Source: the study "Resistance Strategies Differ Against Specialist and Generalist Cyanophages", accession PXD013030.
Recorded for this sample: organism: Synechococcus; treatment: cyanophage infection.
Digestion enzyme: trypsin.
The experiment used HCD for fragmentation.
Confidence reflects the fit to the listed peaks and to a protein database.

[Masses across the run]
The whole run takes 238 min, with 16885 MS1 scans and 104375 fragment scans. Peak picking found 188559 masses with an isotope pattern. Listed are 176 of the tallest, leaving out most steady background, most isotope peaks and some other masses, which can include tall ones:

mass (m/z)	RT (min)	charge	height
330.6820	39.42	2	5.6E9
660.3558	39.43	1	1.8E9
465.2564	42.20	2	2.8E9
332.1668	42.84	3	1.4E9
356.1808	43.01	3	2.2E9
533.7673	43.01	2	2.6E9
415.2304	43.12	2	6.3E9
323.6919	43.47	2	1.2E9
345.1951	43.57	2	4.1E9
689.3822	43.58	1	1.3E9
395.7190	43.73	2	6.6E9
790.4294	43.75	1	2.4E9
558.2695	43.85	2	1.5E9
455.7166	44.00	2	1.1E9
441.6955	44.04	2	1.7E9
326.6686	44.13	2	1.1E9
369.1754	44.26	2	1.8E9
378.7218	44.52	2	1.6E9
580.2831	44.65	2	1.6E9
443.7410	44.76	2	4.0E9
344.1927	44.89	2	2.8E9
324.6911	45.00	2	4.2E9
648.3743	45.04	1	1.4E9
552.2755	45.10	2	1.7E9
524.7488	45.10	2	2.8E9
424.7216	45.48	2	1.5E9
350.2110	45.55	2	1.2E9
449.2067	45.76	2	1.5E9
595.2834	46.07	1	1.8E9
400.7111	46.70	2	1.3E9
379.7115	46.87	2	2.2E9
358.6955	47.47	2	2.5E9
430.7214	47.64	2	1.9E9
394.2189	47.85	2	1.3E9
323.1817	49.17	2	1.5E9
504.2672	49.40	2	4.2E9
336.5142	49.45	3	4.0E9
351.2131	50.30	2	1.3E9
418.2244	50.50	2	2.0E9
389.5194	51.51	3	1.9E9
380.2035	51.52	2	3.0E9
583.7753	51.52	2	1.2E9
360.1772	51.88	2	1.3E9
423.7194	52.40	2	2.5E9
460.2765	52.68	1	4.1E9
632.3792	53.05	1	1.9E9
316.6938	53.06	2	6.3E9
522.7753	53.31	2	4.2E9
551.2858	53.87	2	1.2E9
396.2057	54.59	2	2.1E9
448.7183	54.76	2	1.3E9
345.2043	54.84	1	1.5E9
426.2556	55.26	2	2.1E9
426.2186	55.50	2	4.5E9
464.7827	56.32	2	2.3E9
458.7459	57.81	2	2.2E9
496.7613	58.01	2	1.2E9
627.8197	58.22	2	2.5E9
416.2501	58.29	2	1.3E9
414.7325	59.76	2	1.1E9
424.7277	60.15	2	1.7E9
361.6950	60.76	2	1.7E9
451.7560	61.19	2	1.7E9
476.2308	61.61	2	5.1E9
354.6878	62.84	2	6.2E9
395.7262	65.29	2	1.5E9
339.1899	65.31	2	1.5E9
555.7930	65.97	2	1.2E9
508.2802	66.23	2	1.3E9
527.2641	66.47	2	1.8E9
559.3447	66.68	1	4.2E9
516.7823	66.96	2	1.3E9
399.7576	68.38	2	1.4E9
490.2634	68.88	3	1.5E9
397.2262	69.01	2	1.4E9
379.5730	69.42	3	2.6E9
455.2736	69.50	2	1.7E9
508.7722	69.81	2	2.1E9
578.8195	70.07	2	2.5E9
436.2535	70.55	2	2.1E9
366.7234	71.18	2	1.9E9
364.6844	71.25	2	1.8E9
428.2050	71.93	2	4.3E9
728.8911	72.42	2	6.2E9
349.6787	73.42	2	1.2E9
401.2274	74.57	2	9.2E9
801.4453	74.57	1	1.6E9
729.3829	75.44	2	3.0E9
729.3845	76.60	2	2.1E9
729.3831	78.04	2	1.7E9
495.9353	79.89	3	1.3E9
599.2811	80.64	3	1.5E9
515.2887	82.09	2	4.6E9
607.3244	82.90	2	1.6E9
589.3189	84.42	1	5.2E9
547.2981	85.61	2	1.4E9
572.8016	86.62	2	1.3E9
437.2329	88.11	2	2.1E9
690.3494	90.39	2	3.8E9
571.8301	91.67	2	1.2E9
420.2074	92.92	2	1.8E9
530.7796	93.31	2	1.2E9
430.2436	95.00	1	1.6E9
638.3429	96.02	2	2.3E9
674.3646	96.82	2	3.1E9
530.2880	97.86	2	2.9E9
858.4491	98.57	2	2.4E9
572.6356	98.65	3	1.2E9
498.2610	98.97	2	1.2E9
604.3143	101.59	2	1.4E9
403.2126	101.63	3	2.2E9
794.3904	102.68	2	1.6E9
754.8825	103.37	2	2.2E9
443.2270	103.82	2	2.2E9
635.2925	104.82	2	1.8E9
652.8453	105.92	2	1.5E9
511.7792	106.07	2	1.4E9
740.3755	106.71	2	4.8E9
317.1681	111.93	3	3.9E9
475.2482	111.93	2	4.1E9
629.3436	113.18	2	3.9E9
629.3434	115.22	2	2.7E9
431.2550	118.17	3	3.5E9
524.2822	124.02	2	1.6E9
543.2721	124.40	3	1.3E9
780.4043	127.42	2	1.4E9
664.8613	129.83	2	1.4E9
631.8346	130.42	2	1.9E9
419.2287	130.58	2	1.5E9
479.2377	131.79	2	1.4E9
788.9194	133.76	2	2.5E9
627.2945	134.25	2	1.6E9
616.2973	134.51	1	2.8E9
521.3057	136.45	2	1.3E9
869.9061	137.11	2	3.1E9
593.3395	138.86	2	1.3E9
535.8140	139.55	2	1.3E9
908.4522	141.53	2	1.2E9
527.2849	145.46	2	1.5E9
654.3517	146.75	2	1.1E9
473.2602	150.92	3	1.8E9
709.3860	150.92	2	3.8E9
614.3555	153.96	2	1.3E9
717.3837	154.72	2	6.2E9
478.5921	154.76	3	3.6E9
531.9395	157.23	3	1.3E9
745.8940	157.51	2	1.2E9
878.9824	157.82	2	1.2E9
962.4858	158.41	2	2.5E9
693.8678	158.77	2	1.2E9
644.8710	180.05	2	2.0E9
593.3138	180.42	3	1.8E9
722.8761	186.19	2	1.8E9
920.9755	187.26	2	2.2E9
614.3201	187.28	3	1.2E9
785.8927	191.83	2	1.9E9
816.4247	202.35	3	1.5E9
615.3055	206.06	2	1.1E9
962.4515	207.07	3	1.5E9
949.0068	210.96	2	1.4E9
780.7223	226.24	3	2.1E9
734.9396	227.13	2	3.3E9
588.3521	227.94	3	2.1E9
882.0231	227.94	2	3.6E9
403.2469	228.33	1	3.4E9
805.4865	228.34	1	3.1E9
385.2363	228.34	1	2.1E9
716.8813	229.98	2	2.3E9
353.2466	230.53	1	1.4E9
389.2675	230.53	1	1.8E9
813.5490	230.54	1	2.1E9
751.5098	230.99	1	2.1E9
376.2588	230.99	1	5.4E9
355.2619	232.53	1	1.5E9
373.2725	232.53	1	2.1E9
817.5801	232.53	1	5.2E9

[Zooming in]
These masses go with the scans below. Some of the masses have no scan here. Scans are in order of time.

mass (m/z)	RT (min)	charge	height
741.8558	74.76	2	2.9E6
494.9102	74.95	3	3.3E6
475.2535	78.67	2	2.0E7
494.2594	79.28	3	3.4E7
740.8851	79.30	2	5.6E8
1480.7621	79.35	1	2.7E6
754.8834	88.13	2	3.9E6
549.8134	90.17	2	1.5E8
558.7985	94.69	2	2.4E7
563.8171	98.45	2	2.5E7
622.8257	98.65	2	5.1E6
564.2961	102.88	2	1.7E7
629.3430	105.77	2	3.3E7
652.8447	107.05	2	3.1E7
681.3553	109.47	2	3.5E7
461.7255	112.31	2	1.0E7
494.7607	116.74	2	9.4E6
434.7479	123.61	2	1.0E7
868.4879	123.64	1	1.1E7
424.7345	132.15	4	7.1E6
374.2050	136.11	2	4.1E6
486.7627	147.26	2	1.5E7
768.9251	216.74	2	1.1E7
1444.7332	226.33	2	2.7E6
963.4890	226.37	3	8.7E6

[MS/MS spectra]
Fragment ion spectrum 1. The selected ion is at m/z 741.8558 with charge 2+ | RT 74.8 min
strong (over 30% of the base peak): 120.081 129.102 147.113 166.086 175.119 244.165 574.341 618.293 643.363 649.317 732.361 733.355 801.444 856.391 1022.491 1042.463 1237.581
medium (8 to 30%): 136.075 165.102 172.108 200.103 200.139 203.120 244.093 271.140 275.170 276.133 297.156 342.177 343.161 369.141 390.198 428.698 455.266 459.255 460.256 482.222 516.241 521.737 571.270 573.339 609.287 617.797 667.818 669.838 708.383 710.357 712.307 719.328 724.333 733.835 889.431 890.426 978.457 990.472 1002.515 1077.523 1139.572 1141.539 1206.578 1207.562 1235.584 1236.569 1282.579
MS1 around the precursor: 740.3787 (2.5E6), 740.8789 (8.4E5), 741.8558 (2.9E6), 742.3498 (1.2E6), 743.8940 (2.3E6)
Matched peaks: 147.113 is y1+, 1077.523 is y10+, 1206.578 is y11+, 667.818 is y12++, 276.133 is b2+, 719.328 is b6+, 856.391 is b7+, 428.698 is b7++, 129.102 is y1-H2O+, 609.287 is y6-NH3+, 732.361 is prec-H2O++, 120.081 is imm F, 136.075 is imm Y
Candidate peptides:
1. FQESLNHAYSASK at M+1 | secure, 98%

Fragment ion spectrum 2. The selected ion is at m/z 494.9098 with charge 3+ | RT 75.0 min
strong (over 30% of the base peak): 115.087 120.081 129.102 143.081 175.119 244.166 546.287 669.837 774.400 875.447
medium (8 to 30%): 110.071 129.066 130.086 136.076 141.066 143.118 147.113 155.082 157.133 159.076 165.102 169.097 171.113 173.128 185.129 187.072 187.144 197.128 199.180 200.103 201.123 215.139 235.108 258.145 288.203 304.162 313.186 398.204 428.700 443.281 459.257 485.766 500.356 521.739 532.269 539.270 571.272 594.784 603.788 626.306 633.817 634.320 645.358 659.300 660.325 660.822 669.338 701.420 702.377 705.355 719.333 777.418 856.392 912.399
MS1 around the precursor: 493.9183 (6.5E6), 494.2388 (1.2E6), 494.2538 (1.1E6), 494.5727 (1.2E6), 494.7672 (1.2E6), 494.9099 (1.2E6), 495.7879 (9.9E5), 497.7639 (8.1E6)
Matched peaks: 147.113 is y1+, 626.306 is y6+, 539.270 is y10++, 603.788 is y11++, 719.333 is b6+, 856.392 is b7+, 428.700 is b7++, 129.102 is y1-H2O+, 130.086 is y1-NH3+, 594.784 is y11-H2O++, 659.300 is b12-H2O++, 110.071 is imm H, 120.081 is imm F, 136.076 is imm Y
Candidate peptides:
1. FQESLNHAYSASK at M+1 | outside chance, 35%

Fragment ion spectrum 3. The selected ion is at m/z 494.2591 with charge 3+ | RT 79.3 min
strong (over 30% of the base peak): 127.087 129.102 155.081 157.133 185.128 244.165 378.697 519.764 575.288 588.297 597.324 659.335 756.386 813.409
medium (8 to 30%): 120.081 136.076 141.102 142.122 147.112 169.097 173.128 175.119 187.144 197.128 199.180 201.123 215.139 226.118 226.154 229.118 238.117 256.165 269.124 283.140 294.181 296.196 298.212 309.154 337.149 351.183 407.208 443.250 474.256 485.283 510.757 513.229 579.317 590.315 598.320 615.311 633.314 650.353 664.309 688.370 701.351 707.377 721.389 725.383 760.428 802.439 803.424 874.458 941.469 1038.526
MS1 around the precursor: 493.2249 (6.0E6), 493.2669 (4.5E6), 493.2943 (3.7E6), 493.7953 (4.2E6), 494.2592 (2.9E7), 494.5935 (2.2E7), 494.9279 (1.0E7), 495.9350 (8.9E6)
Matched peaks: 147.112 is y1+, 244.165 is y2+, 474.256 is y4+, 588.297 is y5+, 659.335 is y6+, 756.386 is y7+, 378.697 is y7++, 813.409 is y8+, 407.208 is y8++, 941.469 is y10+, 1038.526 is y11+, 519.764 is y11++, 215.139 is b2+, 443.250 is b4+, 597.324 is b6+, 725.383 is b8+, 129.102 is y1-H2O+, 226.154 is y2-H2O+, 229.118 is y4-NH3++, 510.757 is y11-H2O++, 197.128 is b2-H2O+, 296.196 is b3-H2O+, 579.317 is b6-H2O+, 650.353 is b7-H2O+, 707.377 is b8-H2O+, 187.144 is a2+, 127.087 is internal PG-CO, 141.102 is internal PA-CO, 155.081 is internal PG, 169.097 is internal PA, 173.128 is internal TV-CO, 201.123 is internal TV, 226.118 is internal PGA, 283.140 is internal PAN, 513.229 is internal PANTE
Candidate peptides:
1. LTVEPGAGPANTEPK | secure, 99%

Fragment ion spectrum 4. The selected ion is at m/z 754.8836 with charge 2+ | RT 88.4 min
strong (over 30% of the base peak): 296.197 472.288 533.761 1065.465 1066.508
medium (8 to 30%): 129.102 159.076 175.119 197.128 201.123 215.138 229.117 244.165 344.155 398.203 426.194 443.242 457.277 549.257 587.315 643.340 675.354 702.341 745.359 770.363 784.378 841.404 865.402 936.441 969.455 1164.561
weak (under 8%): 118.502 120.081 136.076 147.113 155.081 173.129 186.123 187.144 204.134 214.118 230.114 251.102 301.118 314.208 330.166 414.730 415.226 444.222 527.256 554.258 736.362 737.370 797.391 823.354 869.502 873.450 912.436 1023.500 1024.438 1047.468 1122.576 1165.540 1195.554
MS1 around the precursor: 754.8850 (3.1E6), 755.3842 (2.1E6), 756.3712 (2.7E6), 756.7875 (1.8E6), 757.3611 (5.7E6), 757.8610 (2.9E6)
Against scan 3, this peptide measures about 28.00 Da heavier. Shared peaks include scan 3's b2+, b4+, y1+ and y2+. Shifted by that mass, divided by the ion's charge: that scan's y7+ to 784.378, y8+ to 841.404, y10+ to 969.455, y11+ to 1066.508, y11++ to 533.761.
Matched peaks: 147.113 is y1+, 244.165 is y2+, 784.378 is y7+, 841.404 is y8+, 912.436 is y9+, 969.455 is y10+, 1066.508 is y11+, 533.761 is y11++, 1195.554 is y12+, 215.138 is b2+, 314.208 is b3+, 443.242 is b4+, 129.102 is y1-H2O+, 197.128 is b2-H2O+, 296.197 is b3-H2O+, 187.144 is a2+, 330.166 is internal TVE
Candidate peptides:
1. LTVEPGAGPANT[Formyl]EPK | probable, 85%

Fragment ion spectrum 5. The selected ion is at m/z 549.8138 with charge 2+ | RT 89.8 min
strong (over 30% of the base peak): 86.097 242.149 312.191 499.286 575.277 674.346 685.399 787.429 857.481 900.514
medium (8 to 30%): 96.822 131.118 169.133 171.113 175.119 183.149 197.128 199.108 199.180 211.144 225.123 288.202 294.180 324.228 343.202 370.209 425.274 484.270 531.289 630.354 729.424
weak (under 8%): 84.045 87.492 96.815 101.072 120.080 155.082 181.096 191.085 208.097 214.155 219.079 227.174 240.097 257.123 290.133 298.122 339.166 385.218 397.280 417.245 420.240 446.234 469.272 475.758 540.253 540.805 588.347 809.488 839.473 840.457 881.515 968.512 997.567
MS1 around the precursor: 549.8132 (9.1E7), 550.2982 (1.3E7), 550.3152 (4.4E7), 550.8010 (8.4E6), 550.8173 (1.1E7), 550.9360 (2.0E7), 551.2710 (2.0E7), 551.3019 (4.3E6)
Matched peaks: 290.133 is y3+, 446.234 is y4+, 575.277 is y5+, 674.346 is y6+, 787.429 is y7+, 900.514 is y8+, 997.567 is y9+, 499.286 is y9++, 199.108 is b2+, 312.191 is b3+, 425.274 is b4+, 809.488 is b7+, 181.096 is b2-H2O+, 294.180 is b3-H2O+, 171.113 is a2+, 397.280 is a4+, 540.805 is prec-H2O++, 183.149 is internal PL-CO, 199.180 is internal LL-CO, 211.144 is internal PL, 227.174 is internal LL, 324.228 is internal PLL, 385.218 is internal VER, 84.045 is imm E-H2O, 86.097 is imm L/I
Candidate peptides:
1. TPLLVERPSS | secure, 99%
Probable co-eluting peptide: IQQVVNELR (2+, m/z 549.82): 175.119 is y1+, 242.149 is b2+, 288.202 is y2+, 370.209 is b3+, 417.245 is y3+, 469.272 is b4+, 531.289 is y4+, 630.354 is y5+, 729.424 is y6+, 857.481 is y7+

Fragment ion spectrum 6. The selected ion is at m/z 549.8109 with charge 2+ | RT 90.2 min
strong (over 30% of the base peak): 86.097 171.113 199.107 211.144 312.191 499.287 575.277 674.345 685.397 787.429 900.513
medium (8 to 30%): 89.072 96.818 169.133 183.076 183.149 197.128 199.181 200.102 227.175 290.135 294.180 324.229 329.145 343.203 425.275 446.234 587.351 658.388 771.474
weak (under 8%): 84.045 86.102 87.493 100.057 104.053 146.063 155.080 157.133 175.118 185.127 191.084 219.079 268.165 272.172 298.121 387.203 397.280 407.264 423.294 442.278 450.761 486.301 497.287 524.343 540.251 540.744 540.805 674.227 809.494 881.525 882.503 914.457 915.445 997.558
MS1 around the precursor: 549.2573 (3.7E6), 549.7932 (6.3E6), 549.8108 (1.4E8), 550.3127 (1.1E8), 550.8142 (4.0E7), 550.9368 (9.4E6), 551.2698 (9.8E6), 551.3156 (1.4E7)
Same precursor as scan 5 and at about the same time. The peaks in common include scan 5's y3+, y4+, y5+, y6+, y7+, y8+, y9+ and y9++.
Matched peaks: 290.135 is y3+, 446.234 is y4+, 575.277 is y5+, 674.345 is y6+, 787.429 is y7+, 900.513 is y8+, 450.761 is y8++, 997.558 is y9+, 499.287 is y9++, 199.107 is b2+, 312.191 is b3+, 425.275 is b4+, 524.343 is b5+, 809.494 is b7+, 497.287 is b9++, 882.503 is y8-H2O+, 294.180 is b3-H2O+, 407.264 is b4-H2O+, 171.113 is a2+, 397.280 is a4+, 540.805 is prec-H2O++, 183.149 is internal PL-CO, 199.181 is internal LL-CO, 211.144 is internal PL, 227.175 is internal LL, 324.229 is internal PLL, 423.294 is internal PLLV, 84.045 is imm E-H2O, 86.097 is imm L/I
Candidate peptides:
1. TPLLVERPSS | secure, 99%
Probable co-eluting peptide: AQELATTLPR (2+, m/z 550.31): 175.118 is y1+, 200.102 is b2+, 272.172 is y2+, 329.145 is b3+, 486.301 is y4+, 587.351 is y5+, 658.388 is y6+, 771.474 is y7+

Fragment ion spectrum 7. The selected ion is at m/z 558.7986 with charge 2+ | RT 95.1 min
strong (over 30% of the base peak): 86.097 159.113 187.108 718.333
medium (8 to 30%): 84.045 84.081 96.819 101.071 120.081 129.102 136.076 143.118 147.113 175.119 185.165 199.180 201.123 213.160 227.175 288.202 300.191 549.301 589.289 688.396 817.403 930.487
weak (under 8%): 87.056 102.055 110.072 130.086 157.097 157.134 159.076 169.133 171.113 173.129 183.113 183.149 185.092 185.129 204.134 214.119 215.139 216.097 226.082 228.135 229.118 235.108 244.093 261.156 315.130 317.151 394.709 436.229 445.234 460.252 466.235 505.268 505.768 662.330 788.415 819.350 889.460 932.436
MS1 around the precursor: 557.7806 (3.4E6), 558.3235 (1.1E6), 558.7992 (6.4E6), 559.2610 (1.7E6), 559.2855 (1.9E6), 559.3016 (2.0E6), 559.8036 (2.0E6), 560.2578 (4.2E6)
Matched peaks: 175.119 is y1+, 288.202 is y2+, 460.252 is y4+, 589.289 is y5+, 718.333 is y6+, 817.403 is y7+, 930.487 is y8+, 187.108 is b2+, 300.191 is b3+, 159.113 is a2+, 185.165 is internal VI-CO, 201.123 is internal VE-CO, 213.160 is internal VI, 229.118 is internal VE, 84.045 is imm E-H2O, 86.097 is imm L/I, 102.055 is imm E
Candidate peptides:
1. SVIVEEGDLR | secure, 99%

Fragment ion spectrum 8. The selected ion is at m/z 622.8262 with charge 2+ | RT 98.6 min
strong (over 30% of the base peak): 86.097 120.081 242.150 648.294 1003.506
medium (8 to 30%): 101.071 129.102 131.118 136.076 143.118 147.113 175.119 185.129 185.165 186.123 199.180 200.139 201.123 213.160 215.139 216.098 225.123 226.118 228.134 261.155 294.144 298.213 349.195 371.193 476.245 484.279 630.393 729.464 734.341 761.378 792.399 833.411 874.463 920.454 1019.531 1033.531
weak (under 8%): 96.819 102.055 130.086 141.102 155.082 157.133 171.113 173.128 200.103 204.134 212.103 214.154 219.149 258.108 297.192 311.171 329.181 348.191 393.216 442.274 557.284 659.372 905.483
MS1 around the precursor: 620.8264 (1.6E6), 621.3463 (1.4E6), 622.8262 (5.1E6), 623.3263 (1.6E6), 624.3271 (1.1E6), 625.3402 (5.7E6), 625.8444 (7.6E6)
Matched peaks: 175.119 is y1+, 476.245 is y4+, 648.294 is y6+, 761.378 is y7+, 874.463 is y8+, 1003.506 is y9+, 242.150 is b2+, 371.193 is b3+, 484.279 is b4+, 557.284 is y10-H2O++, 225.123 is b2-NH3+, 214.154 is a2+, 86.097 is imm L/I, 101.071 is imm Q, 102.055 is imm E
Candidate peptides:
1. LQELIGDATER | secure, 99%

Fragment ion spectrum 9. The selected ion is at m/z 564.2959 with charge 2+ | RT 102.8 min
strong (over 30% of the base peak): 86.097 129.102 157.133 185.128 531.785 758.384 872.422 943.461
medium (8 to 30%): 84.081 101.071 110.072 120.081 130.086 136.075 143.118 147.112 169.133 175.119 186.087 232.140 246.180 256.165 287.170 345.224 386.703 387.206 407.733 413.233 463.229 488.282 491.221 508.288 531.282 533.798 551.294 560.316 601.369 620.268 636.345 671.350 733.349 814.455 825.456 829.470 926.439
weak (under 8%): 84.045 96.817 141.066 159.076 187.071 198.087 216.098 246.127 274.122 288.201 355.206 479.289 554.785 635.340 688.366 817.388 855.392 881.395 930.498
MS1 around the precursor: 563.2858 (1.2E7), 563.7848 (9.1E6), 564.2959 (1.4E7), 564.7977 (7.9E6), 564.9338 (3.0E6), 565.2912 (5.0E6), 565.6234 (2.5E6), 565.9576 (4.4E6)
Matched peaks: 175.119 is y1+, 232.140 is y2+, 345.224 is y3+, 508.288 is y4+, 671.350 is y5+, 758.384 is y6+, 872.422 is y7+, 943.461 is y8+, 185.128 is b2+, 256.165 is b3+, 855.392 is y7-NH3+, 926.439 is y8-NH3+, 463.229 is y8-H2O++, 157.133 is a2+, 186.087 is internal AN, 86.097 is imm L/I, 136.075 is imm Y
Candidate peptides:
1. ALANSYYLGR | secure, 99%

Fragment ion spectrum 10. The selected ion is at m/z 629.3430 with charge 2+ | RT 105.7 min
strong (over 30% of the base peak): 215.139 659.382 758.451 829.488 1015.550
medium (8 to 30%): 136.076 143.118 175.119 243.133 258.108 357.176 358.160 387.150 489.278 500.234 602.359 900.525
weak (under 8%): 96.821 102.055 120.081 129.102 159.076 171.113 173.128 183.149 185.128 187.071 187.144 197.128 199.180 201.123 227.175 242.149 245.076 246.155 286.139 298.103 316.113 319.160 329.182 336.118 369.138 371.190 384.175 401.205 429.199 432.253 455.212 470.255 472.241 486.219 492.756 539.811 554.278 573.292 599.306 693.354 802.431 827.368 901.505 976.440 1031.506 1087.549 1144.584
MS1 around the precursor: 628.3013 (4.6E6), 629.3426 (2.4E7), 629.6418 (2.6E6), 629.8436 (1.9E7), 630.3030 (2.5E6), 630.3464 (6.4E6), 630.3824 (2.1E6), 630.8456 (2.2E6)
Matched peaks: 175.119 is y1+, 246.155 is y2+, 432.253 is y4+, 489.278 is y5+, 602.359 is y6+, 659.382 is y7+, 758.451 is y8+, 829.488 is y9+, 900.525 is y10+, 1015.550 is y11+, 1144.584 is y12+, 243.133 is b2+, 358.160 is b3+, 429.199 is b4+, 500.234 is b5+, 599.306 is b6+, 215.139 is a2+, 401.205 is a4+, 472.241 is a5+, 143.118 is internal AV-CO, 159.076 is internal DA-CO, 171.113 is internal AV, 187.071 is internal DA, 242.149 is internal AAV, 245.076 is internal ED, 258.108 is internal DAA, 298.103 is internal EDA-H2O, 316.113 is internal EDA, 357.176 is internal DAAV, 387.150 is internal EDAA, 102.055 is imm E
Candidate peptides:
1. LEDAAVGIGSVAR | secure, 99%

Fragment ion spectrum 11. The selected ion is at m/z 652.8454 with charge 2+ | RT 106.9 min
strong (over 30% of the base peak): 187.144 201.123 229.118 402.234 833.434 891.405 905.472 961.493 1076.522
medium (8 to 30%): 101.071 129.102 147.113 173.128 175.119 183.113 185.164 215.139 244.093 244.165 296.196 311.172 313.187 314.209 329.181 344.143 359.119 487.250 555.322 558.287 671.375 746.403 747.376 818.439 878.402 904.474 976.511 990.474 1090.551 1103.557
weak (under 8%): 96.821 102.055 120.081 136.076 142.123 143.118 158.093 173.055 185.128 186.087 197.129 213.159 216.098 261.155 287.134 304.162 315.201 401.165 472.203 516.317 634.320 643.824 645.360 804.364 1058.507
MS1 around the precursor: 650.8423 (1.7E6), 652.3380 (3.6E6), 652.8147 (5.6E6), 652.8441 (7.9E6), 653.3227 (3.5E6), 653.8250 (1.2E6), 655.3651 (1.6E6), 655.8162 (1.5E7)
Matched peaks: 147.113 is y1+, 244.165 is y2+, 315.201 is y3+, 558.287 is y5+, 671.375 is y6+, 818.439 is y7+, 905.472 is y8+, 976.511 is y9+, 1090.551 is y10+, 215.139 is b2+, 329.181 is b3+, 487.250 is b5+, 634.320 is b6+, 129.102 is y1-H2O+, 197.129 is b2-H2O+, 311.172 is b3-H2O+, 187.144 is a2+, 287.134 is internal TNA, 102.055 is imm E, 120.081 is imm F
Candidate peptides:
1. LTNASFINEAPK | secure, 99%

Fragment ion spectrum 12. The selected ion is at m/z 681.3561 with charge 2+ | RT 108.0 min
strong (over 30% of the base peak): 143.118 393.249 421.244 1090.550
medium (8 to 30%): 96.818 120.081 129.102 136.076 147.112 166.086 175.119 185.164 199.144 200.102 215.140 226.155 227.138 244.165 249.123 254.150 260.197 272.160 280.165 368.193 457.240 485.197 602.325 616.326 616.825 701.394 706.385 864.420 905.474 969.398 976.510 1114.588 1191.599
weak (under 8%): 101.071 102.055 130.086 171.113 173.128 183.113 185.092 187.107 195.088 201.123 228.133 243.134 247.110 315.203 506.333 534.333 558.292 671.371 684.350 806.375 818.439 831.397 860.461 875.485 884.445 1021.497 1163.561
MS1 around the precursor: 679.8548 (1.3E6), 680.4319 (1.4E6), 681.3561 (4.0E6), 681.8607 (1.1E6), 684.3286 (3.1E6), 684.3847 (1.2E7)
Against scan 11, this peptide measures about 57.02 Da heavier. Shared peaks include that scan's y2+, y3+, y5+, y6+, y7+, y8+, y9+ and y10+. Moved by the same mass: that scan's b2+ to 272.160.
Matched peaks: 147.112 is y1+, 244.165 is y2+, 315.203 is y3+, 558.292 is y5+, 671.371 is y6+, 818.439 is y7+, 905.474 is y8+, 976.510 is y9+, 1090.550 is y10+, 1191.599 is y11+, 171.113 is b1+, 272.160 is b2+, 457.240 is b4+, 129.102 is y1-H2O+, 130.086 is y1-NH3+, 226.155 is y2-H2O+, 227.138 is y2-NH3+, 254.150 is b2-H2O+, 368.193 is b3-H2O+, 143.118 is a1+, 228.133 is internal IN, 102.055 is imm E, 120.081 is imm F
Candidate peptides:
1. [Carbamidomethyl]-LTNASFINEAPK | favoured, 80%

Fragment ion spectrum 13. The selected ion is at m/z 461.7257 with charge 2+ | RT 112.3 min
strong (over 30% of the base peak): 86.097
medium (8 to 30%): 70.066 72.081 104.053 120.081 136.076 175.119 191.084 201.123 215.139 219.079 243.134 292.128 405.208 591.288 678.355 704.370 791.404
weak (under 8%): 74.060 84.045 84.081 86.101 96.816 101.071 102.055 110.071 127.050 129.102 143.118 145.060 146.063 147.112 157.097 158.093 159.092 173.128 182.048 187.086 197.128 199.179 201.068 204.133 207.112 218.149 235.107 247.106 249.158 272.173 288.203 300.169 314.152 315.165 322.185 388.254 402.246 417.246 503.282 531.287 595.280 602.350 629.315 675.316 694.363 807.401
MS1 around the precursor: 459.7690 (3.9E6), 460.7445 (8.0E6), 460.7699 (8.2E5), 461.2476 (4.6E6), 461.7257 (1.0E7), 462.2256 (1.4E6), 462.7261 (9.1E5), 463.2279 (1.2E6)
Matched peaks: 175.119 is y1+, 405.208 is y3+, 591.288 is y4+, 704.370 is y5+, 791.404 is y6+, 219.079 is b2+, 158.093 is y1-NH3+, 201.068 is b2-H2O+, 314.152 is b3-H2O+, 191.084 is a2+, 173.128 is internal SL-CO, 201.123 is internal SL, 272.173 is internal LW-CO, 300.169 is internal LW, 74.060 is imm T, 84.045 is imm E-H2O, 86.097 is imm L/I, 102.055 is imm E, 104.053 is imm M, 159.092 is imm W
Candidate peptides:
1. MSLWTER | secure, 99%

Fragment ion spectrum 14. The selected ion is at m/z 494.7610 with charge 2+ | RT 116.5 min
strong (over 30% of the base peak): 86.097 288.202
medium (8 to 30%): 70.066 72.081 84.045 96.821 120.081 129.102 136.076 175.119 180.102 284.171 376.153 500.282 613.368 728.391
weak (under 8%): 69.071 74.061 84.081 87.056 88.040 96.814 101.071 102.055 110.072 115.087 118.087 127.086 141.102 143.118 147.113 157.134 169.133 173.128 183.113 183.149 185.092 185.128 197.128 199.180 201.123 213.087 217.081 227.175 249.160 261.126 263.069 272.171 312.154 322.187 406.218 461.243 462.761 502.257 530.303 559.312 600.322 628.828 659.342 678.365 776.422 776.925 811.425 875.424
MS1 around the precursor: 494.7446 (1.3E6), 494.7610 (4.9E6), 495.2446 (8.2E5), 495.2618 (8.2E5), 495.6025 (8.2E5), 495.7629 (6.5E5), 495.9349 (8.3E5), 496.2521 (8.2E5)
Matched peaks: 175.119 is y1+, 288.202 is y2+, 500.282 is y4+, 613.368 is y5+, 728.391 is y6+, 875.424 is y7+, 261.126 is b2+, 376.153 is b3+, 811.425 is y7-CH4SO+, 197.128 is b2-CH4SO+, 312.154 is b3-CH4SO+, 462.761 is prec-CH4SO++, 185.092 is internal PD-CO, 213.087 is internal PD, 263.069 is internal M[Oxidation]D, 70.066 is imm P, 86.097 is imm L/I, 88.040 is imm D
Candidate peptides:
1. IM[Oxidation]DLPDLR | secure, 99%

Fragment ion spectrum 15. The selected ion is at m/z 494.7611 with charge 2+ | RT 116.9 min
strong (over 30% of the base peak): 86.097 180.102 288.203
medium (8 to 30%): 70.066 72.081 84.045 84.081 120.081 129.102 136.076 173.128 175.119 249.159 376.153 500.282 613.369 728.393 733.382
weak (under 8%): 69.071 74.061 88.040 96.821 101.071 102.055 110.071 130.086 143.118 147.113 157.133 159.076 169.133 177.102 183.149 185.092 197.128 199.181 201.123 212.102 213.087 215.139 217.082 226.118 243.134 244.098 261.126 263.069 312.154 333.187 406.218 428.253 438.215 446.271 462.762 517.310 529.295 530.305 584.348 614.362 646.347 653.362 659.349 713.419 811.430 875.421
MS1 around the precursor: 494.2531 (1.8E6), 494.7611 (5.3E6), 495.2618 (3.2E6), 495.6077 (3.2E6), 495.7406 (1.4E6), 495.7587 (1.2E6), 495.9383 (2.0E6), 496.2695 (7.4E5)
Same precursor as scan 14 and at about the same time. The peaks in common include that scan's b2+, b3+, y1+, y2+, y4+, y5+, y6+ and y7+.
Matched peaks: 175.119 is y1+, 288.203 is y2+, 500.282 is y4+, 613.369 is y5+, 728.393 is y6+, 875.421 is y7+, 438.215 is y7++, 261.126 is b2+, 376.153 is b3+, 811.430 is y7-CH4SO+, 406.218 is y7-CH4SO++, 197.128 is b2-CH4SO+, 312.154 is b3-CH4SO+, 462.762 is prec-CH4SO++, 185.092 is internal PD-CO, 213.087 is internal PD, 263.069 is internal M[Oxidation]D, 70.066 is imm P, 86.097 is imm L/I, 88.040 is imm D
Candidate peptides:
1. IM[Oxidation]DLPDLR | secure, 99%
Probable co-eluting peptide: KGELPQVSEALASR (3+, m/z 495.61): 333.187 is y3+, 428.253 is b4+, 446.271 is y4+, 517.310 is y5+, 646.347 is y6+, 653.362 is b6+, 733.382 is y7+

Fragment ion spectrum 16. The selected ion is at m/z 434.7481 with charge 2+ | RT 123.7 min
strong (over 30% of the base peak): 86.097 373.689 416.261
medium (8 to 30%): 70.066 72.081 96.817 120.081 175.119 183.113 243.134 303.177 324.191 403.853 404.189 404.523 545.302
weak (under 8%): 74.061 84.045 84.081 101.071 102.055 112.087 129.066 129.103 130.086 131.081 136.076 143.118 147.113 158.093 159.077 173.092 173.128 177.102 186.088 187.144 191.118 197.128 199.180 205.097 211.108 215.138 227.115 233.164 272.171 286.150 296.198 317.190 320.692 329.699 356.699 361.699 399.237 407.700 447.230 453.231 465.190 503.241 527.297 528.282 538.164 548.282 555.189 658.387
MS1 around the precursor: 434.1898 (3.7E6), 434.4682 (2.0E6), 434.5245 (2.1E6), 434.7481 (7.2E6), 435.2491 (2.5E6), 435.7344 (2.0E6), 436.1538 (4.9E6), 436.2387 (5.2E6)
Matched peaks: 175.119 is y1+, 303.177 is y2+, 416.261 is y3+, 545.302 is y4+, 658.387 is y5+, 329.699 is y5++, 211.108 is b2+, 324.191 is b3+, 453.231 is b4+, 158.093 is y1-NH3+, 286.150 is y2-NH3+, 399.237 is y3-NH3+, 527.297 is y4-H2O+, 528.282 is y4-NH3+, 320.692 is y5-H2O++, 84.045 is a1+, 183.113 is a2+, 296.198 is a3+, 215.138 is internal LE-CO, 243.134 is internal LE, 72.081 is imm V, 86.097 is imm L/I, 101.071 is imm Q, 102.055 is imm E, 112.087 is imm R-NH3
Candidate peptides:
1. [Gln->pyro-Glu]-QVLELQR | secure, 99%

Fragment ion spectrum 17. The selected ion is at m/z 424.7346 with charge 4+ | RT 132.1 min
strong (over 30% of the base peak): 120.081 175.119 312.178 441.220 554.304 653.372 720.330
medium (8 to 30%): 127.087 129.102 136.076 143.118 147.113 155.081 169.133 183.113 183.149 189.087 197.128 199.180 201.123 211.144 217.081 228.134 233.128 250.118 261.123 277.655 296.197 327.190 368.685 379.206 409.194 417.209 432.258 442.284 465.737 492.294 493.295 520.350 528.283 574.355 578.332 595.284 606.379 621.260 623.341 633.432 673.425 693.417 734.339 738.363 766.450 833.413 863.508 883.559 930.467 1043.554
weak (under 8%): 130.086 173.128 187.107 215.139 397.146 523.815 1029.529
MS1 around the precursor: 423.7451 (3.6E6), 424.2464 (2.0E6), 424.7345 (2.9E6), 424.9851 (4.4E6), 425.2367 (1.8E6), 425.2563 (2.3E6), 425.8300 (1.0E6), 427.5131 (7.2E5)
Matched peaks: 175.119 is y1+, 312.178 is y2+, 441.220 is y3+, 554.304 is y4+, 277.655 is y4++, 653.372 is y5+, 327.190 is y5++, 766.450 is y6+, 863.508 is y7+, 432.258 is y7++, 528.283 is y14+++, 734.339 is b7+, 833.413 is b8+, 417.209 is b8++, 930.467 is b9+, 465.737 is b9++, 1043.554 is b10+, 143.118 is a2+, 169.133 is internal PV-CO, 183.149 is internal PL-CO, 197.128 is internal PV, 211.144 is internal PL, 296.197 is internal PVV
Candidate peptides:
1. LGDDHPVVPLVLEHR | secure, 99%

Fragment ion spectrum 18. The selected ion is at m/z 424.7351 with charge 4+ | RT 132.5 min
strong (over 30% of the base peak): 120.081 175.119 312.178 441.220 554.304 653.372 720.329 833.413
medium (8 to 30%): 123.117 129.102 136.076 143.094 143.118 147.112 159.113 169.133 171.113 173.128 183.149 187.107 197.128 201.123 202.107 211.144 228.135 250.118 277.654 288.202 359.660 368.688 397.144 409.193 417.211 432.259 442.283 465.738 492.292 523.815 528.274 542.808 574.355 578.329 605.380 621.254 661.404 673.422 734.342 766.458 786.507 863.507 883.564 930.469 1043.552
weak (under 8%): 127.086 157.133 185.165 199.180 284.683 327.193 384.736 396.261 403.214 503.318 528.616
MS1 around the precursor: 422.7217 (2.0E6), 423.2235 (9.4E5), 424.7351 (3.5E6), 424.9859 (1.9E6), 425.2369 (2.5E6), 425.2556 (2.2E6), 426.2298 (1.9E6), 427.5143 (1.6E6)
Same precursor as scan 17 and at about the same time. Recurring here: that scan's y3+, y4+, y4++, y5+, y5++, y6+, y7+ and y7++.
Matched peaks: 175.119 is y1+, 312.178 is y2+, 441.220 is y3+, 554.304 is y4+, 277.654 is y4++, 653.372 is y5+, 327.193 is y5++, 766.458 is y6+, 863.507 is y7+, 432.259 is y7++, 171.113 is b2+, 734.342 is b7+, 833.413 is b8+, 417.211 is b8++, 930.469 is b9+, 465.738 is b9++, 1043.552 is b10+, 143.118 is a2+, 169.133 is internal PV-CO, 183.149 is internal PL-CO, 197.128 is internal PV, 211.144 is internal PL
Candidate peptides:
1. LGDDHPVVPLVLEHR | secure, 99%

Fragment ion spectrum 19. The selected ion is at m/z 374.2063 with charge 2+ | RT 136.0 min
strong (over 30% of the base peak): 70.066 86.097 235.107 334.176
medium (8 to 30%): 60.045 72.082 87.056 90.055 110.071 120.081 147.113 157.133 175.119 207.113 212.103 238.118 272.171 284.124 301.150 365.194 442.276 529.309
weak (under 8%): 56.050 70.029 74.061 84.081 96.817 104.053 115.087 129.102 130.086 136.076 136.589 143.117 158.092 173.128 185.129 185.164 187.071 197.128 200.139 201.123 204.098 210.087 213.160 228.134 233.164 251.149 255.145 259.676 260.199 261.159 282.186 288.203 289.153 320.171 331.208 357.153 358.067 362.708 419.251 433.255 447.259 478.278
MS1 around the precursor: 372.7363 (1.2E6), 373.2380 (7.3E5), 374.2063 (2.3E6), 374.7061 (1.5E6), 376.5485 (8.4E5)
Matched peaks: 90.055 is y1+, 204.098 is y2+, 301.150 is y3+, 235.107 is b2+, 334.176 is b3+, 447.259 is b4+, 187.071 is y2-NH3+, 284.124 is y3-NH3+, 60.045 is a1+, 207.113 is a2+, 185.164 is internal VL-CO, 212.103 is internal PN, 213.160 is internal VL, 70.066 is imm P, 72.082 is imm V, 86.097 is imm L/I, 87.056 is imm N, 120.081 is imm F
Candidate peptides:
1. SFVLPNA | probable, 95%

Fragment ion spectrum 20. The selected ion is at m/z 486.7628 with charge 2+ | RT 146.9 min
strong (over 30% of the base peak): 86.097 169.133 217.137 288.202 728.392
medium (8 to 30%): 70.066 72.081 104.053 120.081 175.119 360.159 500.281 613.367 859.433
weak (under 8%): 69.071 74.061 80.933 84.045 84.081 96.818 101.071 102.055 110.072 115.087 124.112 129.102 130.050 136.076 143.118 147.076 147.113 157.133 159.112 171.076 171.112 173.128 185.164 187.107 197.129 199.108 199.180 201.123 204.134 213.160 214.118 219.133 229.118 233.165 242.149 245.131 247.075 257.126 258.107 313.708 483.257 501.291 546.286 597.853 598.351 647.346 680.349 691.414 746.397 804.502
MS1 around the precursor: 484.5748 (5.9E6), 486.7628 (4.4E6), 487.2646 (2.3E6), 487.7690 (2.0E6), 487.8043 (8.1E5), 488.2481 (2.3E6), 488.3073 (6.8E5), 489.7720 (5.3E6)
Against scan 14, the neutral mass is about 16.00 Da lighter. The peaks in common include that scan's y1+, y2+, y4+, y5+ and y6+. Moved by the same mass: that scan's b2+ to 245.131, b3+ to 360.159, y7+ to 859.433.
Matched peaks: 175.119 is y1+, 288.202 is y2+, 500.281 is y4+, 613.367 is y5+, 728.392 is y6+, 859.433 is y7+, 245.131 is b2+, 360.159 is b3+, 483.257 is y4-NH3+, 217.137 is a2+, 201.123 is internal DL-CO, 229.118 is internal DL, 247.075 is internal MD, 70.066 is imm P, 86.097 is imm L/I, 104.053 is imm M
Candidate peptides:
1. IMDLPDLR | secure, 99%

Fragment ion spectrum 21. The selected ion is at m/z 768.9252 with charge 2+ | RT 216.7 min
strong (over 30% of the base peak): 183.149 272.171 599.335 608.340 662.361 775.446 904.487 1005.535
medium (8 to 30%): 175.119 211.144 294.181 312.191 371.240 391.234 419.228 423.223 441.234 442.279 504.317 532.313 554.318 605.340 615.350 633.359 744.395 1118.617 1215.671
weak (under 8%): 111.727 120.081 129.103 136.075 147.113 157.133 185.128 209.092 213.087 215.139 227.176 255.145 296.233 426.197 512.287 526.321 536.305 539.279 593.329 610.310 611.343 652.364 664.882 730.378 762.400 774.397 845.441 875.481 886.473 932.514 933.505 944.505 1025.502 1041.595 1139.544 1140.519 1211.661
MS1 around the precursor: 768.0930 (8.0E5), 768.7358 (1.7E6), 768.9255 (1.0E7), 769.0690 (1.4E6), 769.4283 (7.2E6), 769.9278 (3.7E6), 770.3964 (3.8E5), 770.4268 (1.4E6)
Matched peaks: 175.119 is y1+, 272.171 is y2+, 371.240 is y3+, 442.279 is y4+, 605.340 is y5+, 662.361 is y6+, 775.446 is y7+, 904.487 is y8+, 1005.535 is y9+, 1118.617 is y10+, 1215.671 is y11+, 608.340 is y11++, 664.882 is y12++, 209.092 is b2+, 419.228 is b4+, 532.313 is b5+, 633.359 is b6+, 762.400 is b7+, 875.481 is b8+, 932.514 is b9+, 255.145 is y2-NH3+, 886.473 is y8-H2O+, 599.335 is y11-H2O++, 615.350 is b6-H2O+, 744.395 is b7-H2O+, 294.181 is a3+, 391.234 is a4+, 504.317 is a5+, 183.149 is internal PI-CO, 211.144 is internal PI, 215.139 is internal LT, 312.191 is internal PLT, 441.234 is internal PLTE, 554.318 is internal PLTEL, 611.343 is internal PLTELG, 136.075 is imm Y
Candidate peptides:
1. [Gln->pyro-Glu]-QPIPLTELGYAVPR | secure, 99%

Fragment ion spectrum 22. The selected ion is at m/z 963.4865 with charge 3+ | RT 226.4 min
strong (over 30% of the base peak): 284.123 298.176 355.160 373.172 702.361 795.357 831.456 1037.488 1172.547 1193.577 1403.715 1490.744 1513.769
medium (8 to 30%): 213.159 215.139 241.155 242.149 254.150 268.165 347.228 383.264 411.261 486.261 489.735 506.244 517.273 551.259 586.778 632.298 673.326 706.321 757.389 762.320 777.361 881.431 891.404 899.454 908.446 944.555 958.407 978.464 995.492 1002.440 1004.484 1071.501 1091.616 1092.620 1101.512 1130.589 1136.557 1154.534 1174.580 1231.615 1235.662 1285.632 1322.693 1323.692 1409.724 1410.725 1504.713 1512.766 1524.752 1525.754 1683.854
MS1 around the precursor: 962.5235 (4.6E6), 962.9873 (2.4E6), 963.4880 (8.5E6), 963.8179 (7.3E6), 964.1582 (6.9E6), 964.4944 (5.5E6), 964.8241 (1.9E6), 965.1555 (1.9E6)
Matched peaks: 517.273 is y5+, 632.298 is y6+, 795.357 is y7+, 908.446 is y8+, 1037.488 is y9+, 1136.557 is y10+, 1193.577 is y11+, 1403.715 is y13+, 702.361 is y13++, 1490.744 is y14+, 215.139 is b2+, 1002.440 is b9+, 1101.512 is b10+, 1172.547 is b11+, 1285.632 is b12+, 1154.534 is b11-H2O+, 268.165 is internal PLG, 298.176 is internal LSP, 411.261 is internal LLSP
Candidate peptides:
1. TILPM[Oxidation]EDGEVALLSPLGVELYDGEGVR | secure, 99%

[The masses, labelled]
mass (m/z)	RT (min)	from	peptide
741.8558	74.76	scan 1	FQESLNHAYSASK at M+1
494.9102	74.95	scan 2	FQESLNHAYSASK at M+1 (only a guess)
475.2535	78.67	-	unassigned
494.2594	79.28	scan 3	LTVEPGAGPANTEPK
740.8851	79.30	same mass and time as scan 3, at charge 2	LTVEPGAGPANTEPK
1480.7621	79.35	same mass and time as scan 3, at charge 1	LTVEPGAGPANTEPK
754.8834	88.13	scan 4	LTVEPGAGPANT[Formyl]EPK
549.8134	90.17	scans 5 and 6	TPLLVERPSS
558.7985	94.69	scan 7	SVIVEEGDLR
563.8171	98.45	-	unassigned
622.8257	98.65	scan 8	LQELIGDATER
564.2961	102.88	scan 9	ALANSYYLGR
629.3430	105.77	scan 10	LEDAAVGIGSVAR
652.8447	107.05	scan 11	LTNASFINEAPK
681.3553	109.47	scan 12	[Carbamidomethyl]-LTNASFINEAPK (uncertain)
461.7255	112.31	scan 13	MSLWTER
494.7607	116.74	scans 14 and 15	IM[Oxidation]DLPDLR
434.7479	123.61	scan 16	[Gln->pyro-Glu]-QVLELQR
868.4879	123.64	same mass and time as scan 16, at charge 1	[Gln->pyro-Glu]-QVLELQR
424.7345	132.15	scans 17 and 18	LGDDHPVVPLVLEHR
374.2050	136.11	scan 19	SFVLPNA
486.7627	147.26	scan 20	IMDLPDLR
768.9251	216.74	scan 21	[Gln->pyro-Glu]-QPIPLTELGYAVPR
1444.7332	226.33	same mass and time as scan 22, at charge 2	TILPM[Oxidation]EDGEVALLSPLGVELYDGEGVR
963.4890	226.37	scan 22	TILPM[Oxidation]EDGEVALLSPLGVELYDGEGVR